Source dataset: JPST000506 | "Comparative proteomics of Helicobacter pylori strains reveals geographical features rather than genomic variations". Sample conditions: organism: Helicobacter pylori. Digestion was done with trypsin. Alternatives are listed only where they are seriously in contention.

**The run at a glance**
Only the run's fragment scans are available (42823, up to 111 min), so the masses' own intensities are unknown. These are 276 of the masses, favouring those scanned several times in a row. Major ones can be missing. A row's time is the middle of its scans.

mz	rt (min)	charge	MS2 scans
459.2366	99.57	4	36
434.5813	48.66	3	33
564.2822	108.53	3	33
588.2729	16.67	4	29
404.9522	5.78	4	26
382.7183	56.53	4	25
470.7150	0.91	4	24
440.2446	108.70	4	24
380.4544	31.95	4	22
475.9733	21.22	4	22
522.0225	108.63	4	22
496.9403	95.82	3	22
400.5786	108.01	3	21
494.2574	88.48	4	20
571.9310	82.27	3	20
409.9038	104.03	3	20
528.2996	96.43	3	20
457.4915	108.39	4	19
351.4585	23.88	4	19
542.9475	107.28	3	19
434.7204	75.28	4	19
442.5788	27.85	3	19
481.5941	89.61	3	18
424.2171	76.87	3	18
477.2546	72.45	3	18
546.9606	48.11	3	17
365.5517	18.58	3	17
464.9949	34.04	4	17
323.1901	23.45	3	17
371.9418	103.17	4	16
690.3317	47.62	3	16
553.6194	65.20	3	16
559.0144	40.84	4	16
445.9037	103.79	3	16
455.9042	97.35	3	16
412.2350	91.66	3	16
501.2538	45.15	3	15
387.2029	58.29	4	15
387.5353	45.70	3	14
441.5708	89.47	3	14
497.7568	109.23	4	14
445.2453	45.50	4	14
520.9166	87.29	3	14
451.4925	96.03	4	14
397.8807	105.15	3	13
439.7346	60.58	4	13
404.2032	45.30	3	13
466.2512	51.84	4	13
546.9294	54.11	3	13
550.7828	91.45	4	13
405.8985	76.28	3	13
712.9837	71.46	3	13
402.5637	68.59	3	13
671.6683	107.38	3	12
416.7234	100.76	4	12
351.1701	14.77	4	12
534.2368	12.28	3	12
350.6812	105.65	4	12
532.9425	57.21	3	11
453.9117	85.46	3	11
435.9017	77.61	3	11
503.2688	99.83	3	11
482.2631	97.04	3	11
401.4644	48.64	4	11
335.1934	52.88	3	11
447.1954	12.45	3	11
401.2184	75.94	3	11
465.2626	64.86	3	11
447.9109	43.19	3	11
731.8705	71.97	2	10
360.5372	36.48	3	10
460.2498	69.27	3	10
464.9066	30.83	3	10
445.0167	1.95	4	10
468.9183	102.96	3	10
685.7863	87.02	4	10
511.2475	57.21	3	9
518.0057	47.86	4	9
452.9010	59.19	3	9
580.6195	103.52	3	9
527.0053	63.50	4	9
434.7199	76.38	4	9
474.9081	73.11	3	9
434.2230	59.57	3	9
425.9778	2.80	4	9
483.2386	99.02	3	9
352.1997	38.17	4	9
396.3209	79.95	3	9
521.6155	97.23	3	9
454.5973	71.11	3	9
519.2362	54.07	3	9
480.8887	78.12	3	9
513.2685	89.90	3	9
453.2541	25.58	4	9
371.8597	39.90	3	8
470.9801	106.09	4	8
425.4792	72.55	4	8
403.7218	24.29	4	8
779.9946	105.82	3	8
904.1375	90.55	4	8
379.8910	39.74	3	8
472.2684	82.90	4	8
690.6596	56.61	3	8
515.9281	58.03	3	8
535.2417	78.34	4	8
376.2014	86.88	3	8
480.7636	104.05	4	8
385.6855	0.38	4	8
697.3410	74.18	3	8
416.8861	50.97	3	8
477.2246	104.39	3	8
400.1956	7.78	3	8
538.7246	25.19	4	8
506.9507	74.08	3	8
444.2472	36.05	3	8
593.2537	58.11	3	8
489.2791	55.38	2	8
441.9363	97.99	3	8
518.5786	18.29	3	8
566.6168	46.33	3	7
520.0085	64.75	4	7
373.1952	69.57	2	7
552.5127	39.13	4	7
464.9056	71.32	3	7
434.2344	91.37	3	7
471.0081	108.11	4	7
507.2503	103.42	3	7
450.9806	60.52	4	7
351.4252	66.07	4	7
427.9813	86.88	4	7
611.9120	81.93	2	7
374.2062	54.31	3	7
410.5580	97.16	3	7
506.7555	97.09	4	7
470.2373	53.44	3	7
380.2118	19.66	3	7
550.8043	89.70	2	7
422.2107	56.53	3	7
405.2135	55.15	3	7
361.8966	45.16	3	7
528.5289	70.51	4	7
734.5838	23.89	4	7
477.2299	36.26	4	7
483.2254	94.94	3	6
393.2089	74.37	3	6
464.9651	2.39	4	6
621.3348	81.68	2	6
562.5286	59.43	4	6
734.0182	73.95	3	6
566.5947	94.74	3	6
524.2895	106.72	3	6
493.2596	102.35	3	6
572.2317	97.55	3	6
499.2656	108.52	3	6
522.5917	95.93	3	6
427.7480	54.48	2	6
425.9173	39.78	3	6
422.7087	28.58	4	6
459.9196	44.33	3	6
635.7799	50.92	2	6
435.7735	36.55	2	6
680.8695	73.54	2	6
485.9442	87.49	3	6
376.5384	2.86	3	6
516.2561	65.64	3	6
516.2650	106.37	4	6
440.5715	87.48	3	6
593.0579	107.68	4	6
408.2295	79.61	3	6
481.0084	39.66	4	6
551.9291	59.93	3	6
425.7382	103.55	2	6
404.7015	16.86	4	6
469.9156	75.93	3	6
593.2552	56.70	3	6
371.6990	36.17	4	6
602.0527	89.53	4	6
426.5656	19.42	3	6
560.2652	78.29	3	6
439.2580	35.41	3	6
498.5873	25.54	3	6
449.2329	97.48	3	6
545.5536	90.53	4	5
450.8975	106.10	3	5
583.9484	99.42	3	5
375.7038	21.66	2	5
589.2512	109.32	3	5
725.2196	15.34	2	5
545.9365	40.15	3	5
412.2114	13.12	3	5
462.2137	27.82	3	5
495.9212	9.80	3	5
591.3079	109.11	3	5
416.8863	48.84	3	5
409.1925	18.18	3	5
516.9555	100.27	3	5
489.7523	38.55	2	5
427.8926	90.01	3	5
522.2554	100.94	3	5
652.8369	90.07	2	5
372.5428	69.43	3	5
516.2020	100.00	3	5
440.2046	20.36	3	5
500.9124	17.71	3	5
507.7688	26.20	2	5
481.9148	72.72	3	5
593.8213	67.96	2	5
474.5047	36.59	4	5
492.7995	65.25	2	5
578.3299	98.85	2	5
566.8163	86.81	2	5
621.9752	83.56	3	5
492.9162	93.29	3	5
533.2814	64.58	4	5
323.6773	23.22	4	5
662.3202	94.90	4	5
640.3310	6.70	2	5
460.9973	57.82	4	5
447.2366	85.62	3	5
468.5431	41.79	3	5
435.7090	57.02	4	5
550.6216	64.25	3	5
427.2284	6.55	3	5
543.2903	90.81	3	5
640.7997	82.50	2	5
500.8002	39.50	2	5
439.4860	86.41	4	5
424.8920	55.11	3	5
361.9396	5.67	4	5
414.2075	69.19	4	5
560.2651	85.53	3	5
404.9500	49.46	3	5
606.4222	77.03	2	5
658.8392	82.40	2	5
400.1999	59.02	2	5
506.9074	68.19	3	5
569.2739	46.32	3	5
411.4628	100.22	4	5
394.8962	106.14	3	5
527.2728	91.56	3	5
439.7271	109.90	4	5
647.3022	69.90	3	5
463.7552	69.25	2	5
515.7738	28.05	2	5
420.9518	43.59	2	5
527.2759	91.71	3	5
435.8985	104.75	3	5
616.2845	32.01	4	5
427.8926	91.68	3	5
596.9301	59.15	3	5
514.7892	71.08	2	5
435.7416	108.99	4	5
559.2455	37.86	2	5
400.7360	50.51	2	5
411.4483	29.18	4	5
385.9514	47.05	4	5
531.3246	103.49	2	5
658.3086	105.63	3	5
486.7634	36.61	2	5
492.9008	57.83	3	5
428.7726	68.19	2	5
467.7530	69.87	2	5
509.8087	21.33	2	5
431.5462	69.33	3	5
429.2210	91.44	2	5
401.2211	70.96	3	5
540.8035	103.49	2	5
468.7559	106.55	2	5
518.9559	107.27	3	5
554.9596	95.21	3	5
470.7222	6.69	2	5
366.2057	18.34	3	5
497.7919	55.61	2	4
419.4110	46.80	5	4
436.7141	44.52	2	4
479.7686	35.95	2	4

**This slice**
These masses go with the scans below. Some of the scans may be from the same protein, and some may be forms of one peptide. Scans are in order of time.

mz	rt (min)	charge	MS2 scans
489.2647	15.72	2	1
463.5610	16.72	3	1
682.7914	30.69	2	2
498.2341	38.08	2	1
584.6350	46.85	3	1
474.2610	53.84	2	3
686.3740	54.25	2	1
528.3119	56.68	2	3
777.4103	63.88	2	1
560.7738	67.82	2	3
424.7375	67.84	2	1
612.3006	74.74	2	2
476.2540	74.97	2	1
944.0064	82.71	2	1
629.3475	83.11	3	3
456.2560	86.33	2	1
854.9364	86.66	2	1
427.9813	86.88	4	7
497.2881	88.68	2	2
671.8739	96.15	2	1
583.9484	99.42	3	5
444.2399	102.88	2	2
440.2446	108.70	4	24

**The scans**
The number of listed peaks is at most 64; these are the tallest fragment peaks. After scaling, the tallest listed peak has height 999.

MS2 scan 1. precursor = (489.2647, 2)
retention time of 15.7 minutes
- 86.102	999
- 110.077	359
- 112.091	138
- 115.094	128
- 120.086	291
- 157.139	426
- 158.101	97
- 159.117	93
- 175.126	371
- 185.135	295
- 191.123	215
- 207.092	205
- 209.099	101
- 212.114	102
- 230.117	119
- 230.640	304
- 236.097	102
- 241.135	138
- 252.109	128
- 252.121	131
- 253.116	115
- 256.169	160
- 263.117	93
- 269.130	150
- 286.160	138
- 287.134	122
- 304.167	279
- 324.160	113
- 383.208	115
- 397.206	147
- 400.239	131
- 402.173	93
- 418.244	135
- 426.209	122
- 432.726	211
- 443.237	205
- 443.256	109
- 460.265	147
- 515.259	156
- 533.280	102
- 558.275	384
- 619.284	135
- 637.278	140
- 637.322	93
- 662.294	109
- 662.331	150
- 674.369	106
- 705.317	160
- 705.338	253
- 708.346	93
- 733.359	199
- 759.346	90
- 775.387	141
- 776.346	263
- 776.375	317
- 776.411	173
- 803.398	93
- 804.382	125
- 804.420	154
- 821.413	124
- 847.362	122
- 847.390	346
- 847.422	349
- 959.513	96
Proposed sequence: LAAFDRER (prob. 99%)
Source protein: Catalase (katA, P77872)
Annotation: b3 256.169, y2-H2O 286.160, y2-NH3 287.134, y2 304.167, y6++ 397.206, y7++ 432.726, y3-NH3 443.237, y3 460.265, y4-NH3 558.275, b6 674.369, y5-NH3 705.338, y6-H2O 775.387, y6-NH3 776.375, y7-NH3 847.422

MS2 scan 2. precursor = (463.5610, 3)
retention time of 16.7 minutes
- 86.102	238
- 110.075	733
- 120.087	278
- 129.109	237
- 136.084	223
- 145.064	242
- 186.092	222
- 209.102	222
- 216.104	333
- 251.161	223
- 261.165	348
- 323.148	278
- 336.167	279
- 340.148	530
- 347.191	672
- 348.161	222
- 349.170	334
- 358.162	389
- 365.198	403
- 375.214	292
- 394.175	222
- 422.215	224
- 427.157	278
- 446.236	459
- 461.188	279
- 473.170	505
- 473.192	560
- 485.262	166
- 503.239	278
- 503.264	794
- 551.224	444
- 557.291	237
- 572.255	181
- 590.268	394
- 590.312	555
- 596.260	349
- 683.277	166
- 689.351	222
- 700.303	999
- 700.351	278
Proposed sequence: NLHGYDVSGANNK (prob. 90%)
Source protein: CAG pathogenicity island protein 12 (cagT, Q9ZLU5)
Annotation: b3-NH3 348.161, b3 365.198, y8-NH3++ 394.175, b4 422.215, y4 446.236, y5 503.264, y11-H2O++ 572.255, b6-NH3 683.277, y7 689.351, b6 700.303

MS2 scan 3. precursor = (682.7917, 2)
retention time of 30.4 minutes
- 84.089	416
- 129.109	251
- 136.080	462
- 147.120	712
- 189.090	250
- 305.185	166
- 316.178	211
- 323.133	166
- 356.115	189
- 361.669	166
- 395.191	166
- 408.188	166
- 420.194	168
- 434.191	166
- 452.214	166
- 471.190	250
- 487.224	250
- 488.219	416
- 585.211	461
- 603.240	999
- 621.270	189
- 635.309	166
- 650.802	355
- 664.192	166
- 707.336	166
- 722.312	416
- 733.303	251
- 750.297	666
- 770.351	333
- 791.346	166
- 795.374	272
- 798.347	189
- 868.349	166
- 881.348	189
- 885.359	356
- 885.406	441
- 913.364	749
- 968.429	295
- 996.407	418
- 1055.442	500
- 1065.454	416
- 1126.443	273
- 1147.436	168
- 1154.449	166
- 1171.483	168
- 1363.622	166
Proposed sequence: DTDRDFYM[Oxidation]SAK (prob. 99%)
Source protein: ATP-dependent Clp protease proteolytic subunit (clpP, P56156)
Annotation: a2 189.090, y3 305.185, y4 452.214, b4-NH3 471.190, b4 488.219, b5 603.240, a6 722.312, b6 750.297, b7 913.364, b8-CH4SO 996.407, b9 1147.436

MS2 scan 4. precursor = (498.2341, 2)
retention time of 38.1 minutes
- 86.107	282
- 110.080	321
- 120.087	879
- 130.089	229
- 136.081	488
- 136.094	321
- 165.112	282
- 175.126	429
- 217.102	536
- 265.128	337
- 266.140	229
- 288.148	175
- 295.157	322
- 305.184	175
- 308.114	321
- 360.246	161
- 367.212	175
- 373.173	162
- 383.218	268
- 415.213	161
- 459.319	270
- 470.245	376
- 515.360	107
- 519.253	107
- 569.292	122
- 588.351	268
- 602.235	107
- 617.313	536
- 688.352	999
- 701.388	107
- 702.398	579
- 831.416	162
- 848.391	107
Proposed sequence: FC[Carbamidomethyl]AFSAHR (prob. 99%)
Source protein: Aminodeoxyfutalosine synthase (mqnE, A0AAE7TSM8)
Annotation: y2-NH3 295.157, y3 383.218, y4 470.245, y5 617.313, y6 688.352, y7 848.391

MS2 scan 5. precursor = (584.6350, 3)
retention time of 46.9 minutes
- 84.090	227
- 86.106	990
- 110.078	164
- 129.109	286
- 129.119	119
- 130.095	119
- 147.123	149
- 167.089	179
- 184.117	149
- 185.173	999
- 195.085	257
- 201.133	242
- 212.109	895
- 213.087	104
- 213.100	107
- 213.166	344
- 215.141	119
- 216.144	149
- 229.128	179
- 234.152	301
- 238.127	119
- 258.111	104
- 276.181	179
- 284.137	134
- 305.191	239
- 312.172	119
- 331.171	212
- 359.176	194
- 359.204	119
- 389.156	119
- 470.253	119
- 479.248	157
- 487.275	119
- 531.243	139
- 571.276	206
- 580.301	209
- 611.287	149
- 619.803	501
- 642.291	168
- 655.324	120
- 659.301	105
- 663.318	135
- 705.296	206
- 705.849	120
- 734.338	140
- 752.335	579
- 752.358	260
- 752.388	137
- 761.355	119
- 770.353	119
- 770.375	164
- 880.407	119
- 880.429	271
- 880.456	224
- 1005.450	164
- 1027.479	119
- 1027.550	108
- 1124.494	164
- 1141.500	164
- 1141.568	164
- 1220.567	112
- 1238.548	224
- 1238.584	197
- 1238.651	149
Proposed sequence: IVETAPNFKGDTSSASK (prob. 99%)
Source protein: Elongation factor P (efp, P56004)
Annotation: y5 479.248, y11++ 571.276, y6 580.301, y12-NH3++ 611.287, y12++ 619.803, y13++ 655.324, y14++ 705.849, y8-H2O 734.338, y8 752.335, y15-H2O++ 761.355, y15++ 770.375, y9 880.429, y11 1141.568, y12-H2O 1220.567, y12 1238.584

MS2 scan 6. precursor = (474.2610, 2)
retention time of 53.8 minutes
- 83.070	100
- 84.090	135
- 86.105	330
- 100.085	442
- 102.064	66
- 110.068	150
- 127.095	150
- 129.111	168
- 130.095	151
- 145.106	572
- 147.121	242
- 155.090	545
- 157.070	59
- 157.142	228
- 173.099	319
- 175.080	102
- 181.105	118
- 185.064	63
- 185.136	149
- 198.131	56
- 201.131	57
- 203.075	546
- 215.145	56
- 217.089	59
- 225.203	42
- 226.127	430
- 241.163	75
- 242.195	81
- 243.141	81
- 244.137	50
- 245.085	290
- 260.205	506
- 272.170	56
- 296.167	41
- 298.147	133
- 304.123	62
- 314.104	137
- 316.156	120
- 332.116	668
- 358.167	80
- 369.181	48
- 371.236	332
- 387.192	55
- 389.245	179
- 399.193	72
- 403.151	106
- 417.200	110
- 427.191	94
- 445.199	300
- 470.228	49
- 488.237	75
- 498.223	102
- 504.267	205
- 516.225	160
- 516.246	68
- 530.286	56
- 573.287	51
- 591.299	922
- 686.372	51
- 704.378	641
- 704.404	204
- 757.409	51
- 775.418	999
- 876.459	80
Proposed sequence: ATALSDELK (prob. 99%)
Source protein: Superoxide dismutase [Fe] (sodB, P43312)
Annotation: y3-H2O 371.236, y3 389.245, y4 504.267, y5-H2O 573.287, y5 591.299, y6-H2O 686.372, y6 704.378, y7-H2O 757.409, y7 775.418, y8 876.459

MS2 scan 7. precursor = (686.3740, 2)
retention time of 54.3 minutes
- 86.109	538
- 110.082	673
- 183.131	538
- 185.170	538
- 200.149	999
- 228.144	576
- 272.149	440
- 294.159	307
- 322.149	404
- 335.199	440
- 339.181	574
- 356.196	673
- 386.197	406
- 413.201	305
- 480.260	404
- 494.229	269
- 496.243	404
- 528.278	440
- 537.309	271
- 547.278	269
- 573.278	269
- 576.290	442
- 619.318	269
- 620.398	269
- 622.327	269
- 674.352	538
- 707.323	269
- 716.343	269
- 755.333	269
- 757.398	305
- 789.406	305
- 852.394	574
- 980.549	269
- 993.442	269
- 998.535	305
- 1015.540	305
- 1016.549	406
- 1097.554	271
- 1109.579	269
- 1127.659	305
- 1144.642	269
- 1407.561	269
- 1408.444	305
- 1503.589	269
Proposed sequence: NLQLQTHFDKK (prob. 90%)
Source protein: Ribonuclease Y (rny, O25455)
Annotation: b3 356.196, y4 537.309, y5 674.352, y6-H2O 757.398, y8-H2O 998.535, y8 1016.549, b9 1097.554, y9 1144.642

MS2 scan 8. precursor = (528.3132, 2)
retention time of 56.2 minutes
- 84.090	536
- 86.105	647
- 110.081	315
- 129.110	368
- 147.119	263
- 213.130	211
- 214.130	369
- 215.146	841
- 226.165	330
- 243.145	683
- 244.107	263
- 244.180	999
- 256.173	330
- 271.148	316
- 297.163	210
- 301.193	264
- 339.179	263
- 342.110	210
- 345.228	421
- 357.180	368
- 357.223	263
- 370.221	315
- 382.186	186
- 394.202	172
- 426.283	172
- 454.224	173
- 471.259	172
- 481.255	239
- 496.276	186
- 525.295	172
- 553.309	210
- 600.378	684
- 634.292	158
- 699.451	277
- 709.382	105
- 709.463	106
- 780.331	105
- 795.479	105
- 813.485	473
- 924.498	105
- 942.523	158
Proposed sequence: LENVGVVTPK (prob. 90%)
Source protein: NADH-quinone oxidoreductase subunit D (nuoD, A0A0J8JSC8)
Annotation: b3 357.180, y4-H2O 426.283, y6 600.378, y7 699.451, y8-H2O 795.479, y8 813.485, y9-H2O 924.498, y9 942.523

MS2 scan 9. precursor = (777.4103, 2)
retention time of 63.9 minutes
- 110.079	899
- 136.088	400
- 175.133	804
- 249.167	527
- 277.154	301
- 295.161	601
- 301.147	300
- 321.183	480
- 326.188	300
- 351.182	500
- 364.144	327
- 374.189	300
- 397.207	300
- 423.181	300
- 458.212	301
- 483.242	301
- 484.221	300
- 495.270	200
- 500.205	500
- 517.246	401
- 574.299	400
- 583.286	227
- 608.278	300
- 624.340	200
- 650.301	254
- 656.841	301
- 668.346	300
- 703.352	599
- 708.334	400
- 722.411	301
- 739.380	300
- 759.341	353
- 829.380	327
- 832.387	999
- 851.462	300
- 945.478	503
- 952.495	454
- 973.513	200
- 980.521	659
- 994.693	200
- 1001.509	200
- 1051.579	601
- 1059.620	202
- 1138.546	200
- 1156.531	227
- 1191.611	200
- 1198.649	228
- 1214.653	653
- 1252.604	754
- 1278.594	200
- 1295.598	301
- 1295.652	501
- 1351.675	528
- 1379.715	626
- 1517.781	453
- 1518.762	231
Proposed sequence: IQPNRIEEVYHR (prob. 99%)
Source protein: Ribonuclease Y (rny, O25455)
Annotation: y3-NH3 458.212, y4 574.299, y10++ 656.841, y5 703.352, y6 832.387, b7 851.462, y7 945.478, b8 980.521, y10-NH3 1295.652, b11 1379.715

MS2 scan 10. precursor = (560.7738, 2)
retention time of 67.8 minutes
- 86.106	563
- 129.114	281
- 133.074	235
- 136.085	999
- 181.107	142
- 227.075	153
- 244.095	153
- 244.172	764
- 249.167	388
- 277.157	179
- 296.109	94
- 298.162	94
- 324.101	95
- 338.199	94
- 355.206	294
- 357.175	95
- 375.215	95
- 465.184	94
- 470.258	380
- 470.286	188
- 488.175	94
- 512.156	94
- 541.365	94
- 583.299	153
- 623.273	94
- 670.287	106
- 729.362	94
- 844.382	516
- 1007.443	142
Proposed sequence: LYDQMPEPK (prob. 99%)
Source protein: NADH-quinone oxidoreductase subunit B (nuoB, O25851)
Annotation: y4 470.258, y6 729.362, y7 844.382, y8 1007.443

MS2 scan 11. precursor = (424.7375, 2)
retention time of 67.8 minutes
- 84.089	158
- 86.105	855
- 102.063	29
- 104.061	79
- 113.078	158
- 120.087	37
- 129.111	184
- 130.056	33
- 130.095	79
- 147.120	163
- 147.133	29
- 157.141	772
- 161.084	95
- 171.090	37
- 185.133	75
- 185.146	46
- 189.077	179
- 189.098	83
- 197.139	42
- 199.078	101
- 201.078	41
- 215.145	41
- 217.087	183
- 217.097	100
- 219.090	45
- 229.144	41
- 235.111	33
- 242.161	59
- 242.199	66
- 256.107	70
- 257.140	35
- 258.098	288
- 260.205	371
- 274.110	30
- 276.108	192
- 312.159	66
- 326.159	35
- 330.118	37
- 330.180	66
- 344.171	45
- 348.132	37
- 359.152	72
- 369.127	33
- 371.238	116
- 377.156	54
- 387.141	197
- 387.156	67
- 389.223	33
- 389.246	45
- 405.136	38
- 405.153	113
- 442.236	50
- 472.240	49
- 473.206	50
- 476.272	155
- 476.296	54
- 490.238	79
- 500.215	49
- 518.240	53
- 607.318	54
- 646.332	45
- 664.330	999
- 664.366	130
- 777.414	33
Proposed sequence: AIGMSELK (prob. 98%)
Source protein: Elongation factor P (efp, P56004)
Annotation: y3 389.246, y4 476.272, y5 607.318, y6-H2O 646.332, y6 664.330, y7 777.414

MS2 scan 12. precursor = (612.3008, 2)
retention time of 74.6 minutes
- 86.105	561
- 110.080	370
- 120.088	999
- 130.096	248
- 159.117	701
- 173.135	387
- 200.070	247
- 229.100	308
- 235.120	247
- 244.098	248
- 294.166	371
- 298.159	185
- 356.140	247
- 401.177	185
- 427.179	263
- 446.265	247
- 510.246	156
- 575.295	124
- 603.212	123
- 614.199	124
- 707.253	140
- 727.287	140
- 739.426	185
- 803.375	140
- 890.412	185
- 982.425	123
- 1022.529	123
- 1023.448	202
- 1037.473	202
Proposed sequence: SVFSNNEGELK (prob. 90%)
Source protein: 6-carboxy-5,6,7,8-tetrahydropterin synthase (HK440_05260, A0AAE7DU03)
Annotation: y4 446.265, y9-H2O++ 510.246, y5 575.295, y7 803.375, y8 890.412, y9 1037.473

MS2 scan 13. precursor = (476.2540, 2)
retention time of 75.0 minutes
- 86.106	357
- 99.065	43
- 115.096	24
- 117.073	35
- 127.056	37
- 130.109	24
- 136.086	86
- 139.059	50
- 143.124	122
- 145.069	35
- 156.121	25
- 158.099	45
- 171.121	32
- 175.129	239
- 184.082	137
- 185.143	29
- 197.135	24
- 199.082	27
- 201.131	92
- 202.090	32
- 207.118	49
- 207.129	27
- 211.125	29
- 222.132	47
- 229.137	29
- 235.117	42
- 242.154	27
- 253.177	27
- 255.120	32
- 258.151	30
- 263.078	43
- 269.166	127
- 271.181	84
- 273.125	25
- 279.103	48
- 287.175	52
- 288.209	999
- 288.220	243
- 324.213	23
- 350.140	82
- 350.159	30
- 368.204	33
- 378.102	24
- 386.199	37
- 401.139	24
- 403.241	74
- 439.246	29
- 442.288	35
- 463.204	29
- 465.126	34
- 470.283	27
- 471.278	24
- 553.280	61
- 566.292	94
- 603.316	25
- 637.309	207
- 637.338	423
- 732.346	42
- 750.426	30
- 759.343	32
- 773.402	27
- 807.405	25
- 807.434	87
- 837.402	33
Proposed sequence: GSGIAYDIR (prob. 99%)
Source protein: NADH-quinone oxidoreductase subunit D (nuoD, A0A0J8JSC8)
Annotation: y2-NH3 271.181, y2 288.209, b5 386.199, y4 566.292, y5 637.338, y6 750.426, y7 807.434

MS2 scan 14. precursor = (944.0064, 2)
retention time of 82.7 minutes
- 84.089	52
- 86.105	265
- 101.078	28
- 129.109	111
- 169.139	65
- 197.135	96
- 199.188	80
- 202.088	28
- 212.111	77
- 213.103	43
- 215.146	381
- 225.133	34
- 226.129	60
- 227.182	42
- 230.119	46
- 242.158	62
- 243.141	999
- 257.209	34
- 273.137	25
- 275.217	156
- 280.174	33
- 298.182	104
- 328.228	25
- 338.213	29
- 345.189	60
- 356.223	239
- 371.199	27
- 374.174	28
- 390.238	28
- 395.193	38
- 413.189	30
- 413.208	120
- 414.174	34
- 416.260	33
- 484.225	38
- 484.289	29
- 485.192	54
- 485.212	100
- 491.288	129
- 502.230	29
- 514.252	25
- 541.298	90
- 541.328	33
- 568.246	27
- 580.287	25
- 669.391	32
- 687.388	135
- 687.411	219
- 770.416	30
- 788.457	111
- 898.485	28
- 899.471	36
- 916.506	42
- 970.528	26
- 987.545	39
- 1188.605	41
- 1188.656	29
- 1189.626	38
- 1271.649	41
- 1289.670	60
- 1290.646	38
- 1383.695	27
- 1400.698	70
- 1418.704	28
Proposed sequence: IEIIQ[Deamidated]TSNAQTPVTDKK (prob. 40%); IEIIQTSNAQTPVTDKK as its M+1 isotope (prob. 40%); IEIIQTSN[Deamidated]AQTPVTDKK (prob. 20%)
Source protein: Superoxide dismutase [Fe] (sodB, P43312)
Annotation (top candidate): a3 328.228, b3-H2O 338.213, b3 356.223, y3 390.238, y4 491.288, PVTDK internal 541.298, y6-H2O 669.391, y6 687.411, y7 788.457, y8-H2O 898.485, y8-NH3 899.471, y8 916.506, y9-NH3 970.528, y9 987.545, y11 1188.605, y12-H2O 1271.649, y12 1289.670, y13-H2O 1400.698, y13 1418.704

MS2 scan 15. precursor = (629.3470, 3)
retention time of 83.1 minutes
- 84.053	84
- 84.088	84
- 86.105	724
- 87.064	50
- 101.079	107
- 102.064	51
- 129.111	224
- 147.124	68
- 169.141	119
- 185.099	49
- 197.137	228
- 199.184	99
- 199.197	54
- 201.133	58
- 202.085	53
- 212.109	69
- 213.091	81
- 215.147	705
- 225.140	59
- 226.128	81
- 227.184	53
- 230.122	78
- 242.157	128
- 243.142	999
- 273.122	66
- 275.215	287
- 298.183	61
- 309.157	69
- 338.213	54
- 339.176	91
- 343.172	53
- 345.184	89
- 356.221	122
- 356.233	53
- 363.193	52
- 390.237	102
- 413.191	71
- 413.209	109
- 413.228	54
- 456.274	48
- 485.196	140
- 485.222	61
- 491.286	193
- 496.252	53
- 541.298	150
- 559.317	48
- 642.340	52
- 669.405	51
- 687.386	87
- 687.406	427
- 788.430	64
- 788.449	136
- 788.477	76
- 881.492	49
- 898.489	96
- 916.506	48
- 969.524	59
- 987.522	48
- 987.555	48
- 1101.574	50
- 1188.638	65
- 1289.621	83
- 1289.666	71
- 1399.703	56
Proposed sequence: IEIIQTSNAQTPVTDKK (prob. 50%); IEILQTSNAQTPVTDKK (prob. 50%)
Mass alone cannot separate the I and L versions.
Source protein: Superoxide dismutase [Fe] (sodB, P43312)
Annotation (top candidate): b3-H2O 338.213, b3 356.221, y3 390.237, y4 491.286, y6-H2O 669.405, y6 687.406, y7 788.449, b8-H2O 881.492, y8-H2O 898.489, y8 916.506, y9-H2O 969.524, y9 987.555, y10 1101.574, y11 1188.638, y12 1289.666, y13-H2O 1399.703

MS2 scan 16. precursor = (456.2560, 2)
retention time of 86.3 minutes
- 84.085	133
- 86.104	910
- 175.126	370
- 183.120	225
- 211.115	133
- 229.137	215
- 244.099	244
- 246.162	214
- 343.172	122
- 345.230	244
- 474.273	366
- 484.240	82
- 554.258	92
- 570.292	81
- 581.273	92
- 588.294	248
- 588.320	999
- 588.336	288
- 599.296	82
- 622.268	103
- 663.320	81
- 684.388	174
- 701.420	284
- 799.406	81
Proposed sequence: [Gln->pyro-Glu]-QVINEVAR (prob. 90%)
Source protein: CAG pathogenicity island protein 12 (cagT, Q9ZLU5)
Annotation: y3 345.230, y4 474.273, y5-H2O 570.292, y5 588.320

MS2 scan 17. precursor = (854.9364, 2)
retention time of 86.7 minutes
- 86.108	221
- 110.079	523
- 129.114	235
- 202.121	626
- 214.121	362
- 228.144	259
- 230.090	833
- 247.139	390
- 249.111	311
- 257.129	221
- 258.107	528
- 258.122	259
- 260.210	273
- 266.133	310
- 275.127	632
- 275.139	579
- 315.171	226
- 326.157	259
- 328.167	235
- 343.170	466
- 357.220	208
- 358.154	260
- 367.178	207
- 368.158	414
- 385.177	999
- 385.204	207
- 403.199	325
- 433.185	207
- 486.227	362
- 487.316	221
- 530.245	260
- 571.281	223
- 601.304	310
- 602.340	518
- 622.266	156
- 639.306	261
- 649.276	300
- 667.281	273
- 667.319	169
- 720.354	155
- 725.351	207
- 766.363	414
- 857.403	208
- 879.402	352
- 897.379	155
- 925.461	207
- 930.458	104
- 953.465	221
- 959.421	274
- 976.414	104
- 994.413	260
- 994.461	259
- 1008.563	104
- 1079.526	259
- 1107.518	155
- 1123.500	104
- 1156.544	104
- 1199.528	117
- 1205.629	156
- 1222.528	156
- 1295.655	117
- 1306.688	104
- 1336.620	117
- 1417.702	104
Proposed sequence: HHQTYVDNLNNLIK (prob. 99%)
Source protein: Superoxide dismutase [Fe] (sodB, P43312) (or a close relative)
Annotation: b2 275.127, b3-H2O 385.177, b4-H2O 486.227, y4 487.316, b5-H2O 649.276, b5 667.281, b12++ 725.351, b6 766.363, y10 1205.629, y11 1306.688, b11 1336.620

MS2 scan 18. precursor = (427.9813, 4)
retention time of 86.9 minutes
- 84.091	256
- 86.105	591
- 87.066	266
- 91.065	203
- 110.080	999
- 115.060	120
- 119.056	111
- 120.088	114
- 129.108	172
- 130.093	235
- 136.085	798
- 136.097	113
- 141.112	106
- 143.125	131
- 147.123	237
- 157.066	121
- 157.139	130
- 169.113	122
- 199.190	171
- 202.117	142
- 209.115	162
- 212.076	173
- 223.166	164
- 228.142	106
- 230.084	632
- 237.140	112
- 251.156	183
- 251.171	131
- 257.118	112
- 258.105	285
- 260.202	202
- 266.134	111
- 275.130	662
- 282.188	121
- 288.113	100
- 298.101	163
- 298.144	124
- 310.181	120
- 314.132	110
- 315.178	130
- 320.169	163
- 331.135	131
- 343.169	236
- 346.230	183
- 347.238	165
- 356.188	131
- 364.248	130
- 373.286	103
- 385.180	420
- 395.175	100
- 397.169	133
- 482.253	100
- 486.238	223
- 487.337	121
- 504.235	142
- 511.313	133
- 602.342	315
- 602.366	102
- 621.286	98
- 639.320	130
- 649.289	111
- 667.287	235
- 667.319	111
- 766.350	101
The same neutral mass as scan 17, at another charge and at about the same time. Shared peaks include scan 17's b2, b5 and b6.
Proposed sequence: HHQTYVDNLNNLIK (prob. 85%)
Source protein: Superoxide dismutase [Fe] (sodB, P43312) (or a close relative)
Annotation: b2-H2O 257.118, y2 260.202, b2 275.130, y3 373.286, b3-H2O 385.180, y4 487.337, b4 504.235, b5-H2O 649.289, b5 667.287, b6 766.350

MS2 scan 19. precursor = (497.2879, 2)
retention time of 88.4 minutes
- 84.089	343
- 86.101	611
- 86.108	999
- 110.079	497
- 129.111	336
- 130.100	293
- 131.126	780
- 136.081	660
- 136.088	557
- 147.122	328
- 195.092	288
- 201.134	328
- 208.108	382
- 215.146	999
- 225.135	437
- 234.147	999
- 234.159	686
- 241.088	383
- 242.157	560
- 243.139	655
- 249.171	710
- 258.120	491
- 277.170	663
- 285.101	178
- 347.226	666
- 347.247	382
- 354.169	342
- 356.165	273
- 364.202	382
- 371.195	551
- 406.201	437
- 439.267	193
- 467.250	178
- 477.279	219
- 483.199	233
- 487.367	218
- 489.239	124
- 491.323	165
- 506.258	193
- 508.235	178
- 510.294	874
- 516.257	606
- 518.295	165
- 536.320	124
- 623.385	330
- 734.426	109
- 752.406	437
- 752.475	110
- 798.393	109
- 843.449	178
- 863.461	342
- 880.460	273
Proposed sequence: LQEIYLSK (prob. 99%)
Source protein: 23S rRNA (Guanosine(2251)-2'-O)-methyltransferase RlmB (rlmB, A0AAE7P4K0)
Annotation: y2 234.147, y3 347.226, b3-NH3 354.169, b3 371.195, EIY internal 406.201, b4-NH3 467.250, y4 510.294, y5 623.385, y6-H2O 734.426, y6 752.406, y7-NH3 863.461

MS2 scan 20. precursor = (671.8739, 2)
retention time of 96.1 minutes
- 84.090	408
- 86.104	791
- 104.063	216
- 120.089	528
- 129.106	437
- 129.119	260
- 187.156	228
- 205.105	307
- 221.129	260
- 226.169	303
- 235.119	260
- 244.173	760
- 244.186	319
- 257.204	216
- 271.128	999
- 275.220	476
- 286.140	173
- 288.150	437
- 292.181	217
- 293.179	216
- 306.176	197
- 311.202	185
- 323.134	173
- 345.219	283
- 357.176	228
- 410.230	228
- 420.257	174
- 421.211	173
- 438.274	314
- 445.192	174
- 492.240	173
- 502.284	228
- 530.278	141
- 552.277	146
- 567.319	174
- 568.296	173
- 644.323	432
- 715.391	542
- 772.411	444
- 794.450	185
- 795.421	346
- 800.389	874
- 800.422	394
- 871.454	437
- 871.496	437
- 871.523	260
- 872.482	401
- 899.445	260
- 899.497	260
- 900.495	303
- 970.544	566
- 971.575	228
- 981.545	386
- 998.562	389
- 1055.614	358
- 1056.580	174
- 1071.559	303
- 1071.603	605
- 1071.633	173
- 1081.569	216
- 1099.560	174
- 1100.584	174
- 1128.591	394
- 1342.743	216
Proposed sequence: MRLENVGVVTPK (prob. 90%)
Source protein: NADH-quinone oxidoreductase subunit D (nuoD, A0A0J8JSC8)
Annotation: b2-NH3 271.128, b2 288.150, y6-NH3++ 292.181, y3 345.219, a4 502.284, b4 530.278, b5 644.323, b7 800.422, b8 899.497, b9 998.562, y10 1055.614

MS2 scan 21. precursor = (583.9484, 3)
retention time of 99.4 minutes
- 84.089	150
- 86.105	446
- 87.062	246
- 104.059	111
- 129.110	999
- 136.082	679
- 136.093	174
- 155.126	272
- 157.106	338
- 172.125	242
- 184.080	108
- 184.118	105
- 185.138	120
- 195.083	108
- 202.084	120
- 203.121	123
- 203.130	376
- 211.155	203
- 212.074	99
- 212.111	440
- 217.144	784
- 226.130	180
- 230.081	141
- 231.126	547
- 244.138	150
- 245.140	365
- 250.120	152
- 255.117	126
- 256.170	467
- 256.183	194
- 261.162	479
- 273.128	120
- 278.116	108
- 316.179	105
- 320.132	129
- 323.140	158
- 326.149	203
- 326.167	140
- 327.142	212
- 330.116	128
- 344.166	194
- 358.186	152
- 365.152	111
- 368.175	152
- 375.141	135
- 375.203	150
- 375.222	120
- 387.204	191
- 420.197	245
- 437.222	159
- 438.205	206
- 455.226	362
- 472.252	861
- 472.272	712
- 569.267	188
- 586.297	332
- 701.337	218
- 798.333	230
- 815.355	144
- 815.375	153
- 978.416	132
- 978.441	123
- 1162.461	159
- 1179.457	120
Proposed sequence: GVVMIASNYNDNPNNK (prob. 90%)
Source protein: CAG pathogenicity island protein 12 (cagT, Q9ZLU5)
Annotation: b3 256.170, y3 375.203, b4 387.204, y4-NH3 455.226, y4 472.252, y5-NH3 569.267, y5 586.297, y7-NH3 798.333, y7 815.355, y8 978.416, y10-NH3 1162.461

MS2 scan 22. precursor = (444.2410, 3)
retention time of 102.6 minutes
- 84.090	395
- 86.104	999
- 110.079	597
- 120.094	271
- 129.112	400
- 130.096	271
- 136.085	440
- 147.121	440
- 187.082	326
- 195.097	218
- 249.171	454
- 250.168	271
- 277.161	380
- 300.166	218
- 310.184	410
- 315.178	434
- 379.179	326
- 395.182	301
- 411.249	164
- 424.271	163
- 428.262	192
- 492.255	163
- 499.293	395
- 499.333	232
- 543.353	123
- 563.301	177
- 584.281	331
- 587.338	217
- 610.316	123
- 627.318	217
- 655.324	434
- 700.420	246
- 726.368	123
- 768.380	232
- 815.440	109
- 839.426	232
Proposed sequence: FLHGEAIAIGM[Oxidation]R (prob. 90%)
Source protein: 3-dehydroquinate synthase (aroB, P56081)
Annotation: imm(R) 129.112, y3-CH4SO 315.178, y3 379.179, y4-CH4SO 428.262, y4 492.255, y5 563.301, b5 584.281, b6 655.324, b8 839.426

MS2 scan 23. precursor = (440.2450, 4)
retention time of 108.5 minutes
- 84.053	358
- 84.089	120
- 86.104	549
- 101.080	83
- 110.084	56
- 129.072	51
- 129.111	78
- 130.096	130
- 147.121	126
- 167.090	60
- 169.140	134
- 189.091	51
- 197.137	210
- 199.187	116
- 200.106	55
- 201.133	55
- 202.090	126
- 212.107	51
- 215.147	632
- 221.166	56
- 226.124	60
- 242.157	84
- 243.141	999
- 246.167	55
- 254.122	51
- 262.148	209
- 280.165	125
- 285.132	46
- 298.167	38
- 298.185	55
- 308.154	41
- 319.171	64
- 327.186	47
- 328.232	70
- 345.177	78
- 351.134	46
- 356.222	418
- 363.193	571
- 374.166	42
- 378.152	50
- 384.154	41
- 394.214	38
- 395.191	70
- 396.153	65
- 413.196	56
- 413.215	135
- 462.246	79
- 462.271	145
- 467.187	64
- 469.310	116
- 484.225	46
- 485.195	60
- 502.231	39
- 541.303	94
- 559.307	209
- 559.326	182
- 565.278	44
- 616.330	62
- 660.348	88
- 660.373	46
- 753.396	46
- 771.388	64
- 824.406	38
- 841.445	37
Proposed sequence: IEIIQTSNAQTPVTDK (prob. 45%); IEILQTSNAQTPVTDK (prob. 45%)
Mass alone cannot separate the I and L versions.
Source protein: Superoxide dismutase [Fe] (sodB, P43312)
Annotation (top candidate): b2 243.141, y2 262.148, y5++ 280.165, a3 328.232, y3-H2O 345.177, b3 356.222, y3 363.193, b4 469.310, y5-H2O 541.303, y5 559.307, y6 660.348, y7-NH3 771.388, y8-H2O 841.445

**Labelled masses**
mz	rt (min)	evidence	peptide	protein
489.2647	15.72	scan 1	LAAFDRER	katA
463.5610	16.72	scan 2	NLHGYDVSGANNK	cagT
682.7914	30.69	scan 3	DTDRDFYM[Oxidation]SAK	clpP
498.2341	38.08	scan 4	FC[Carbamidomethyl]AFSAHR	mqnE
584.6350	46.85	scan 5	IVETAPNFKGDTSSASK	efp
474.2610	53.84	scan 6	ATALSDELK	sodB
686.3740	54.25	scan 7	NLQLQTHFDKK	rny
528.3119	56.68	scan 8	LENVGVVTPK	nuoD
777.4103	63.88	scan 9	IQPNRIEEVYHR	rny
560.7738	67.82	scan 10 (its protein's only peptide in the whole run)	LYDQMPEPK	nuoB (rests on one peptide)
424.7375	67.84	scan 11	AIGMSELK	efp
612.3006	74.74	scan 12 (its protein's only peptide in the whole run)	SVFSNNEGELK	6-carboxy-5,6,7,8-tetrahydropterin synthase (A0AAE7DU03) (rests on one peptide)
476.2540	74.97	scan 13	GSGIAYDIR	nuoD
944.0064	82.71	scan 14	IEIIQ[Deamidated]TSNAQTPVTDKK (modification uncertain)	sodB
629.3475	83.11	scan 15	IEIIQTSNAQTPVTDKK (I or L uncertain)	sodB
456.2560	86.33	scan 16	[Gln->pyro-Glu]-QVINEVAR	cagT
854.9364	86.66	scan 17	HHQTYVDNLNNLIK	sodB (or a close relative)
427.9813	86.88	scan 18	HHQTYVDNLNNLIK	sodB (or a close relative)
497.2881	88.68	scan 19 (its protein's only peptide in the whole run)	LQEIYLSK	rlmB (rests on one peptide)
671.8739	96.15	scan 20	MRLENVGVVTPK	nuoD
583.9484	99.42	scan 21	GVVMIASNYNDNPNNK	cagT
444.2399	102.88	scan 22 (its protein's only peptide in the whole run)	FLHGEAIAIGM[Oxidation]R	aroB (rests on one peptide)
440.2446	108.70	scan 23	IEIIQTSNAQTPVTDK (I or L uncertain)	sodB

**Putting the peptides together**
- Scans 2, 16 and 21: 3 peptides of CAG pathogenicity island protein 12 (cagT, Q9ZLU5). These scans cover residues 130-145 and 167-187 of its 280 residues.
- Scans 5 and 11: 2 peptides of Elongation factor P (efp, P56004). These scans cover residues 2-9 and 134-150 of its 187 residues.
- Scans 6, 14, 15, 17, 18 and 23: 4 peptides of Superoxide dismutase [Fe] (sodB, P43312). These scans cover residues 30-43, 84-92 and 133-149 of its 213 residues. 1 of the peptides could also come from a close relative.
- Scans 7 and 9: 2 peptides of Ribonuclease Y (rny, O25455). These scans cover residues 79-89 and 285-296 of its 529 residues.
- Scans 8, 13 and 20: 3 peptides of NADH-quinone oxidoreductase subunit D (nuoD, A0A0J8JSC8). These scans cover residues 214-225 and 239-247 of its 409 residues.